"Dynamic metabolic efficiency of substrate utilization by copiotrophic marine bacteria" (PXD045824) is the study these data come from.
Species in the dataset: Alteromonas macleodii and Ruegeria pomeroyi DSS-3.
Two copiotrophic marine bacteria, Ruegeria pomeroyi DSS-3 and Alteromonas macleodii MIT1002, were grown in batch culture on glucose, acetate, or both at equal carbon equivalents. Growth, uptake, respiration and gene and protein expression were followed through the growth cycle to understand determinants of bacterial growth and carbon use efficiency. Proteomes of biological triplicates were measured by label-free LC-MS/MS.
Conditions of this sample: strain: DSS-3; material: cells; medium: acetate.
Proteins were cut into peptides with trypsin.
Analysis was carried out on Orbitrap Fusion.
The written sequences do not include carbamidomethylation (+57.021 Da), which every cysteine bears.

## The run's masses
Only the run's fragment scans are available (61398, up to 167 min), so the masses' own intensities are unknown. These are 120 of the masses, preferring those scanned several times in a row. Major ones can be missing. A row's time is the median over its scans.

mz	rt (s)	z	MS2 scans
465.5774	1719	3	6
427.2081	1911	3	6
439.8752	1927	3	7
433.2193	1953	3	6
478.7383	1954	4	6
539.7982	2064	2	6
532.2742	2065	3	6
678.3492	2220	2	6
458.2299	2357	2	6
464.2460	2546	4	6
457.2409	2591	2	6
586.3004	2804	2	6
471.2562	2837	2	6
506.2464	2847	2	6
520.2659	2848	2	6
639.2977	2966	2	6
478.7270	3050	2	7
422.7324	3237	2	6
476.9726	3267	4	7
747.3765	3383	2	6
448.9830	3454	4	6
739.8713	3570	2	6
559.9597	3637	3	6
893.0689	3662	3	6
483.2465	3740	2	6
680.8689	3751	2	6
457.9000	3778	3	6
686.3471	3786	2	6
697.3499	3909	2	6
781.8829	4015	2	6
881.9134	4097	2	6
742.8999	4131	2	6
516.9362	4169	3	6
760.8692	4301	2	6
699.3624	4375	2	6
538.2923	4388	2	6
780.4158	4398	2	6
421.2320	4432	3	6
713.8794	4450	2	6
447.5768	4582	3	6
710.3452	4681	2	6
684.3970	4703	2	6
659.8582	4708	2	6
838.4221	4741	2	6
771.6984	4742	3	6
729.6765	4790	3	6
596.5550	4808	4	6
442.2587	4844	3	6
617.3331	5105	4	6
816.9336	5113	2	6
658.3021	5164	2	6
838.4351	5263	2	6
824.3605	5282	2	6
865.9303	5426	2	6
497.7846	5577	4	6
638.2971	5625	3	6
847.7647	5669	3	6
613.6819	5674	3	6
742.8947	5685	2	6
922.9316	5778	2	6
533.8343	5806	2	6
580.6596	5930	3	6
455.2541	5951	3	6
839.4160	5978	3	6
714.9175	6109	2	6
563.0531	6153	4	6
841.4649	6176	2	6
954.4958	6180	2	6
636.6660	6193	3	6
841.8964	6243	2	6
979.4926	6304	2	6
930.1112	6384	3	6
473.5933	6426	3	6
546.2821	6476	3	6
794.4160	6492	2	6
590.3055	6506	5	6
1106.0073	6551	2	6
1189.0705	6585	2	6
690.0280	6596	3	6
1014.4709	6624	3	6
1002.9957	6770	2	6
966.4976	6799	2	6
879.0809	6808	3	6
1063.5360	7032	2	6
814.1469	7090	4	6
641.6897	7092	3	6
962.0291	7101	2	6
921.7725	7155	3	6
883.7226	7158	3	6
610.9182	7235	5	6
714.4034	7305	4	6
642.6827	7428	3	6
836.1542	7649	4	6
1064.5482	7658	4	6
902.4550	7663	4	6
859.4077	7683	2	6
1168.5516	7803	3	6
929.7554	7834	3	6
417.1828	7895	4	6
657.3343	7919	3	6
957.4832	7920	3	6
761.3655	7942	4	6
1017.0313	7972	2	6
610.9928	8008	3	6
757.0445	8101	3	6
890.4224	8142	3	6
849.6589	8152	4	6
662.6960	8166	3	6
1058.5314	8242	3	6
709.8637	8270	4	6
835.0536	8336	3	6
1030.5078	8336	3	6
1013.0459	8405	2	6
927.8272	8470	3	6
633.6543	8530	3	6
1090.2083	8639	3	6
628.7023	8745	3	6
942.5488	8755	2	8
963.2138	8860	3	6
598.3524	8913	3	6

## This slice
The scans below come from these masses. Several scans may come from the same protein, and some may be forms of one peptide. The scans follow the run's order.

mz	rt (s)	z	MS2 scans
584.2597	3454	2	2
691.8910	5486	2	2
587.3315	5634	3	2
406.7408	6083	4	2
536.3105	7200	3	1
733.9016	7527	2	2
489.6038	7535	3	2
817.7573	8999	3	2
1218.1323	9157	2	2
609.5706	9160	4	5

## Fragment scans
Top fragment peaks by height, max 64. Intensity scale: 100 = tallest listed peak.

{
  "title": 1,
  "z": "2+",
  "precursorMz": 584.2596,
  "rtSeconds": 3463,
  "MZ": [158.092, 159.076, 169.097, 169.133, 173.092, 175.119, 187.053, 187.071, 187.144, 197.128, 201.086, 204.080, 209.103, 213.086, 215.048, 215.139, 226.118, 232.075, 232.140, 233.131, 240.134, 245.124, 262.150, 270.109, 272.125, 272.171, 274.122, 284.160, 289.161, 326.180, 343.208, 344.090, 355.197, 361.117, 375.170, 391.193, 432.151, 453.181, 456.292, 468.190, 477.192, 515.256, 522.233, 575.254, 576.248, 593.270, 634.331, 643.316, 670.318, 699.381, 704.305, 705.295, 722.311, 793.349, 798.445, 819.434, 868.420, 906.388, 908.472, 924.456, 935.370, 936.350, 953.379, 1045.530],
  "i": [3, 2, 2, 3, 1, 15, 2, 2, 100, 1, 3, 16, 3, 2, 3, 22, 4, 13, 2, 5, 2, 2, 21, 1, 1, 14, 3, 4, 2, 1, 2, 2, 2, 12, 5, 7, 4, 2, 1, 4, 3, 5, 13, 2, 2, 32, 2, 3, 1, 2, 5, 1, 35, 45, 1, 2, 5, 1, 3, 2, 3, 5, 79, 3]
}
Plausible peptides:
* TLCAEAMESR 99%
Annotated peaks:
y1-NH3+	158.092
int AE-CO	173.092
y1+	175.119
a2+	187.144
b2-H2O+	197.128
int AE	201.086
int CA-CO	204.080
b2+	215.139
int CA	232.075
y2-NH3+	245.124
y2+	262.150
int AEA	272.125
int LC	274.122
int CAE	361.117
b3+	375.170
y3+	391.193
int CAEA	432.151
y8-H2O++	468.190
y8++	477.192
y4+	522.233
y5-NH3+	576.248
y5+	593.270
y6-H2O+	704.305
y6+	722.311
y7+	793.349
y8-H2O+	935.370
y8-NH3+	936.350
y8+	953.379
Probable second peptide in the scan: GPDTVIAAPDGR, 2+, precursor 584.80. Ions: y2+ 232.140, b3+ 270.109, y5+ 515.256, y7+ 699.381, y8+ 798.445

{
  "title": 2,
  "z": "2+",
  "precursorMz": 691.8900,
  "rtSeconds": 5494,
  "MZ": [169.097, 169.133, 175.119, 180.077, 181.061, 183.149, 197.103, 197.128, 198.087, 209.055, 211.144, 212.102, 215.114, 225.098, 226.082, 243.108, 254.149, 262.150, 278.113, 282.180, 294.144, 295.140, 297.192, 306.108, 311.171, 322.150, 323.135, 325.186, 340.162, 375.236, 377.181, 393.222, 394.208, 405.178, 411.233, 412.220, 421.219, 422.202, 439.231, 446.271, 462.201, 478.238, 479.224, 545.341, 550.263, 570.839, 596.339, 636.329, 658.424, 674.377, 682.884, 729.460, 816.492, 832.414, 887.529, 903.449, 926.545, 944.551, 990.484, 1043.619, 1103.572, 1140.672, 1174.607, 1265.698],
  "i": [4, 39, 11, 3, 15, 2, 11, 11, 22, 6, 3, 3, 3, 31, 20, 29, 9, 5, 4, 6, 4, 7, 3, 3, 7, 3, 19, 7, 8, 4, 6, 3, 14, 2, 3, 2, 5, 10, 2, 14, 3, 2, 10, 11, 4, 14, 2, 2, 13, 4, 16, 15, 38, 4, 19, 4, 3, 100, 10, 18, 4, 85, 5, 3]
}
Plausible peptides:
* QNPVGASALVALSR 99%
Annotated peaks:
int PV-CO	169.133
y1+	175.119
int PV	197.128
int NP	212.102
a2+	215.114
b2-H2O+	225.098
b2-NH3+	226.082
b2+	243.108
int PVG	254.149
y2+	262.150
int NPV	311.171
b3-H2O+	322.150
b3-NH3+	323.135
int PVGA	325.186
b3+	340.162
y3+	375.236
a4+	411.233
int PVGAS	412.220
b4-H2O+	421.219
b4-NH3+	422.202
b4+	439.231
y4+	446.271
b5-H2O+	478.238
b5-NH3+	479.224
y5+	545.341
b6-NH3+	550.263
y12++	570.839
y6+	658.424
prec-H2O++	682.884
y7+	729.460
y8+	816.492
y9+	887.529
y10-H2O+	926.545
y10+	944.551
y11+	1043.619
y12+	1140.672

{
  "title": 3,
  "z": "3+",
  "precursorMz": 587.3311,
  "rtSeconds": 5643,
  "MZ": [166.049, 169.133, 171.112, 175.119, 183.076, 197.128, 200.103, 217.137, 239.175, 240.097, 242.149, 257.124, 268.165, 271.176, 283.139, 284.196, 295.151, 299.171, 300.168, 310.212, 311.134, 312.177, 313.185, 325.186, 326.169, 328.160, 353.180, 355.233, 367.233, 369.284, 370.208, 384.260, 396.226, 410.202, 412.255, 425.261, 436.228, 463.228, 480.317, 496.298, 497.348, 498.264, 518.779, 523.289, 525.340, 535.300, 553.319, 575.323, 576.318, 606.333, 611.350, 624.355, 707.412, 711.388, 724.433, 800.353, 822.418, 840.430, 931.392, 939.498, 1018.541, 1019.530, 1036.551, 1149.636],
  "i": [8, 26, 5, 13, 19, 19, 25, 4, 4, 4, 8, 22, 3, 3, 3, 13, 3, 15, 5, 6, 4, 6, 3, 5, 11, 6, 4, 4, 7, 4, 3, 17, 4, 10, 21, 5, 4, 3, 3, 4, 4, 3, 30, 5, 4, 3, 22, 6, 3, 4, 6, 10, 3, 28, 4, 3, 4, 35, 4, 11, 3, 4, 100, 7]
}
Plausible peptides:
* AQGALGLIPVESAGAIHR 99%
Annotated peaks:
int PV-CO	169.133
int LG	171.112
y1+	175.119
b2-NH3+	183.076
int PV	197.128
b2+	200.103
b3-NH3+	240.097
int GAL	242.149
b3+	257.124
int LGL	284.196
y2-NH3+	295.151
int GALG	299.171
a4+	300.168
int IPV	310.212
b4-NH3+	311.134
y2+	312.177
int AGAI	313.185
int PVE	326.169
b4+	328.160
int ALGL	355.233
int QGAL	370.208
y3+	425.261
y4+	496.298
b6+	498.264
y10++	518.779
y5+	553.319
y11++	575.323
b7+	611.350
y6+	624.355
b8-NH3+	707.412
y7+	711.388
b8+	724.433
y8-H2O+	822.418
y8+	840.430
y9+	939.498
y10-H2O+	1018.541
y10-NH3+	1019.530
y10+	1036.551
y11+	1149.636

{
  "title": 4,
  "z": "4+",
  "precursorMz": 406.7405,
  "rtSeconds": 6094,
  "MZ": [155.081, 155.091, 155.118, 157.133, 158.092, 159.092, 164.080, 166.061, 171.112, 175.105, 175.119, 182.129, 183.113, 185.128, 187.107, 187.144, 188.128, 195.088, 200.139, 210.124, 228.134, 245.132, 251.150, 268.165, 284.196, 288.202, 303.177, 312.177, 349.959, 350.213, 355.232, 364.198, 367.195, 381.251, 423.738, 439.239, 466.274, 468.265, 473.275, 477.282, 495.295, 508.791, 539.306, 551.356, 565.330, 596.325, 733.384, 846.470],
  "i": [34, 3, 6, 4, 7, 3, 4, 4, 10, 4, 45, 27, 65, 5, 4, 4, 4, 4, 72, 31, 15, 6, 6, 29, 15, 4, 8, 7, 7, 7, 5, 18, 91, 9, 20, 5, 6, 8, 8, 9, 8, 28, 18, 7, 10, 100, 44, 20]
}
Plausible peptides:
* QVPGLLAVLHGAGVHR 99%
Annotated peaks:
int PG	155.081
int LA-CO	157.133
y1-NH3+	158.092
int GL	171.112
y1+	175.119
int LA	185.128
int HG	195.088
a2+	200.139
b2-H2O+	210.124
b2+	228.134
y7+++	245.132
int LH	251.150
int PGL	268.165
int GLL	284.196
y2+	312.177
y14++++	349.959
y14++++ M+1	350.213
int GLLA	355.232
b4-H2O+	364.198
y7++	367.195
int PGLL	381.251
y8++	423.738
y14+++	466.274
y4+	468.265
y9++	473.275
b5-H2O+	477.282
b5+	495.295
y10++	508.791
y5+	539.306
int PGLLAV	551.356
y11++	565.330
y6+	596.325
y7+	733.384
y8+	846.470

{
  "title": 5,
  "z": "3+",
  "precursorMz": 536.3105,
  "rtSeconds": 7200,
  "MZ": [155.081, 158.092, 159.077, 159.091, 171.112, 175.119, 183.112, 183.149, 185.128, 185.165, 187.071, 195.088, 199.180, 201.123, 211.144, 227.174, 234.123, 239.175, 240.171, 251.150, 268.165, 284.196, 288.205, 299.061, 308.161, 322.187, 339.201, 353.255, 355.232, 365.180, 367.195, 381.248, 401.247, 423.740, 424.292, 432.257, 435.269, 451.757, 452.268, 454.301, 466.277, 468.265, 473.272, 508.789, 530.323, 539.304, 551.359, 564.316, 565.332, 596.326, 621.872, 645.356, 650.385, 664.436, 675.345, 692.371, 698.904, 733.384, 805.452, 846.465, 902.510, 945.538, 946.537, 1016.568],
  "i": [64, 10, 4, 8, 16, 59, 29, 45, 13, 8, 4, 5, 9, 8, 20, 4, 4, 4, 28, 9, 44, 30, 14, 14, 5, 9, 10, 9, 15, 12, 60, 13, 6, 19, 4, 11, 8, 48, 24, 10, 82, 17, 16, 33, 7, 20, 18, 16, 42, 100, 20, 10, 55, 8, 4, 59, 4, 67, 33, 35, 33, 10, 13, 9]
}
Compared with scan 4, the neutral mass is about 17.02 Da lighter. Recurring here: scan 4's y7+, y7++, y8+, y8++, y9++, y10++, y11++ and y14+++.
Plausible peptides:
* (-17.03)-QVPGLLAVLHGAGVHR 99%
Annotated peaks:
int PG	155.081
y1-NH3+	158.092
int GL	171.112
y1+	175.119
a2+	183.112
int LA	185.128
int HG	195.088
int LL-CO	199.180
int LL	227.174
int LH	251.150
int PGL	268.165
int GLL	284.196
b3+	308.161
int GLLA	355.232
b4+	365.180
y7++	367.195
int PGLL	381.248
y8++	423.740
y14+++	466.277
y4+	468.265
y9++	473.272
y10++	508.789
y5+	539.304
y11++	565.332
y6+	596.326
y12++	621.872
b7-NH3+	645.356
y13++	650.385
y14++	698.904
y7+	733.384
y8+	846.465
y9+	945.538
y10+	1016.568

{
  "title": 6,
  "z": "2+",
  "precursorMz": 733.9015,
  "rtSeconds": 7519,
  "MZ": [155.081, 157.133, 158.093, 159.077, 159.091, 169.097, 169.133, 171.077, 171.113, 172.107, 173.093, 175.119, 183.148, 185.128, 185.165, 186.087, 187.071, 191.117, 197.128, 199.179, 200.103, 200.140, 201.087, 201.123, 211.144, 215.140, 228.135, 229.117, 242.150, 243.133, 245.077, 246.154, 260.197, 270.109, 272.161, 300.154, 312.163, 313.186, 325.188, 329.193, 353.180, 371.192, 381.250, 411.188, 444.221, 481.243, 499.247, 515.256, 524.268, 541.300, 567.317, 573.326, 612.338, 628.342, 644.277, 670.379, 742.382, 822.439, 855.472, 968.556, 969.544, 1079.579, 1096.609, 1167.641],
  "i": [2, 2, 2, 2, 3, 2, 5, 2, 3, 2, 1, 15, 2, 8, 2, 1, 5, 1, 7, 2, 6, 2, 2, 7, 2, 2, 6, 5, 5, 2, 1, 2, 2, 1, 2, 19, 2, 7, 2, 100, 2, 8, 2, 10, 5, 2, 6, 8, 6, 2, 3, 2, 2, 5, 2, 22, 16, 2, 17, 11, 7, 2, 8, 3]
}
Plausible peptides:
* ADLAQLLNLADPGR 99%
Annotated peaks:
int PG	155.081
int LA-CO	157.133
y1-NH3+	158.093
a2+	159.077
int AQ-CO	172.107
y1+	175.119
int LA	185.128
b2+	187.071
int AQ	200.103
int LN-CO	200.140
int DL-CO	201.123
int LN	228.135
int DL	229.117
int QL	242.150
int DPG	270.109
a3+	272.161
b3+	300.154
y3-NH3+	312.163
int LAQ	313.186
y3+	329.193
b4-H2O+	353.180
b4+	371.192
y4+	444.221
b5-H2O+	481.243
b5+	499.247
y5+	515.256
b6+	612.338
y6+	628.342
y7+	742.382
b8-NH3+	822.439
y8+	855.472
y9+	968.556
y10-NH3+	1079.579
y10+	1096.609
y11+	1167.641

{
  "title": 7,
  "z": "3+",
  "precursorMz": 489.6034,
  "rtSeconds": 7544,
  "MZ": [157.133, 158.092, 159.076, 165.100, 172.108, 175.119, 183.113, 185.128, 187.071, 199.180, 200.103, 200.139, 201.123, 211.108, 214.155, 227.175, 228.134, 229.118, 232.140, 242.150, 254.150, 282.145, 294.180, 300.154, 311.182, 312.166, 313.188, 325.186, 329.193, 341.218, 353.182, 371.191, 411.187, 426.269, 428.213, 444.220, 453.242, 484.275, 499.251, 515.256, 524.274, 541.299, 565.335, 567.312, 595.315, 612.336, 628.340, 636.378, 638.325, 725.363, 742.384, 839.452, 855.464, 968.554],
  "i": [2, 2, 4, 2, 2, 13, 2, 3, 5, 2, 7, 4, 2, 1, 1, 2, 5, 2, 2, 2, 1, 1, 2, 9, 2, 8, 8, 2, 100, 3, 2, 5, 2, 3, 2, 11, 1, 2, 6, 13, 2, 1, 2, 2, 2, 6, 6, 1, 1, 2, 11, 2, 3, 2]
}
The same neutral mass as scan 6, at another charge and at about the same time. Shared peaks include that scan's y1+, y3+, y4+, y5+, y6+, y7+, y8+ and y9+.
Plausible peptides:
* ADLAQLLNLADPGR 99%
Annotated peaks:
int LA-CO	157.133
y1-NH3+	158.092
a2+	159.076
y3++	165.100
int AQ-CO	172.108
y1+	175.119
int LA	185.128
b2+	187.071
int LL-CO	199.180
int AQ	200.103
int LN-CO	200.139
int DL-CO	201.123
int QL-CO	214.155
int LL	227.175
int LN	228.134
int DL	229.118
y2+	232.140
int QL	242.150
b3-H2O+	282.145
b3+	300.154
y3-H2O+	311.182
y3-NH3+	312.166
int LAQ	313.188
y3+	329.193
int LLN	341.218
b4-H2O+	353.182
b4+	371.191
int LAQL	426.269
int DLAQ	428.213
y4+	444.220
b5+	499.251
y5+	515.256
b6+	612.336
y6+	628.340
y7-NH3+	725.363
y7+	742.384
y8+	855.464
y9+	968.554

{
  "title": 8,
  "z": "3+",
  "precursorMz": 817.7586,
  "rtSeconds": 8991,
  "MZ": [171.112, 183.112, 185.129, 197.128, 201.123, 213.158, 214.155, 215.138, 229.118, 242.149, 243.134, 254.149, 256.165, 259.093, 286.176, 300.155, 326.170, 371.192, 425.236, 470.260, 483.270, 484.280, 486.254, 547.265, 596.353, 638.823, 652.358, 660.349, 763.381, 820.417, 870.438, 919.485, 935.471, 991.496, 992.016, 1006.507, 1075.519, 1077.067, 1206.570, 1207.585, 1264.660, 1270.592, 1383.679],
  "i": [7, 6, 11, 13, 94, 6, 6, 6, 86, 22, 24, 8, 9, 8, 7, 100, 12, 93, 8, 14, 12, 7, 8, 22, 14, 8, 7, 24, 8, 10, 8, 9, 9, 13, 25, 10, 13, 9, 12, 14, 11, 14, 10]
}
Plausible peptides:
* DLAAVLETLAALAESHADLPM(+15.99)AGR 90%
Annotated peaks:
int AV	171.112
int LA	185.129
int TL-H2O	197.128
a2+	201.123
int VL	213.158
int TL	215.138
b2+	229.118
int AAV	242.149
int LE	243.134
int LAA	256.165
int TLA	286.176
b3+	300.155
int DLP	326.170
b4+	371.192
b5+	470.260
y5-CH4SO+	483.270
y5+	547.265
y6-CH4SO+	596.353
y6+	660.349
y15++	763.381
y17++	870.438
y19++	991.496
y10-CH4SO+	1006.507
y12+	1270.592
y13+	1383.679

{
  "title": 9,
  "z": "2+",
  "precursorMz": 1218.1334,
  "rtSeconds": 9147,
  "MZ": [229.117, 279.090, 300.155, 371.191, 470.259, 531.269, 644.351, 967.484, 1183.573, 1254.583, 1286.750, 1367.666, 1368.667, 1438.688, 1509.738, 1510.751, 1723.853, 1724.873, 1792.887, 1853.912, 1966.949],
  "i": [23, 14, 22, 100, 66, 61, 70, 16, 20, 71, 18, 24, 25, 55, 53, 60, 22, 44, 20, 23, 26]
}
Against scan 8, this peptide measures about 16.00 Da lighter. Shared peaks include that scan's b2+, b3+, b4+ and b5+. Moved by the same mass: that scan's y5+ to 531.269, y6+ to 644.351, y12+ to 1254.583, y13+ to 1367.666.
Plausible peptides:
* DLAAVLETLAALAESHADLPMAGR 99%
Annotated peaks:
b2+	229.117
b3+	300.155
b4+	371.191
b5+	470.259
y5+	531.269
y6+	644.351
y12+	1254.583
y13+	1367.666
y13+ M+1	1368.667
y15+	1509.738
y15+ M+1	1510.751

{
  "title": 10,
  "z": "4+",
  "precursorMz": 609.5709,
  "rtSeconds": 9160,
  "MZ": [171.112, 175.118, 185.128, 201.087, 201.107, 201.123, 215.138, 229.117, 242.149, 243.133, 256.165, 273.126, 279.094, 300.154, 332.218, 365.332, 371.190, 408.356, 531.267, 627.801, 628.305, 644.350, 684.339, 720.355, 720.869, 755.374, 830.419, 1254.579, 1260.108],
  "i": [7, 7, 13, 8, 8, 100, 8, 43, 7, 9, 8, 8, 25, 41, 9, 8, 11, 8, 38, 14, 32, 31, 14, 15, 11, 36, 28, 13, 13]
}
The same neutral mass as scan 9, in a different charge state and at about the same time. The peaks in common include scan 9's b2+, b3+, b4+, y5+, y6+ and y12+.
Plausible peptides:
* DLAAVLETLAALAESHADLPMAGR 90%
Annotated peaks:
int AV	171.112
y1+	175.118
int LA	185.128
int AE	201.087
a2+	201.123
int TL	215.138
b2+	229.117
int AAV	242.149
int LE	243.133
int LAA	256.165
b3+	300.154
b4+	371.190
y5+	531.267
y12++	627.801
y6+	644.350
y13++	684.339
y15++	755.374
y8+	830.419
y12+	1254.579

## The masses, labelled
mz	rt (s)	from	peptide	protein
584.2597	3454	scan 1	TLCAEAMESR	pcaB
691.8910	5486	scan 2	QNPVGASALVALSR	pcaB
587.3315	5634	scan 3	AQGALGLIPVESAGAIHR	pcaB
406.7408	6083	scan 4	QVPGLLAVLHGAGVHR	pcaB
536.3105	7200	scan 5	(-17.03)-QVPGLLAVLHGAGVHR	pcaB
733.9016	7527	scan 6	ADLAQLLNLADPGR	pcaB
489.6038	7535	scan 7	ADLAQLLNLADPGR	pcaB
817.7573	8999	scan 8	DLAAVLETLAALAESHADLPM(+15.99)AGR	pcaB
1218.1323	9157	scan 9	DLAAVLETLAALAESHADLPMAGR	pcaB
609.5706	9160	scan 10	DLAAVLETLAALAESHADLPMAGR	pcaB

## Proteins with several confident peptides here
- Scans 1, 2, 3, 4, 5, 6, 7, 8, 9 and 10: 6 peptides of 3-carboxy-cis,cis-muconate cycloisomerase (pcaB, Q5LKE9). These scans cover residues 43-60, 131-154, 214-227, 283-312 and 390-399 of its 445 residues.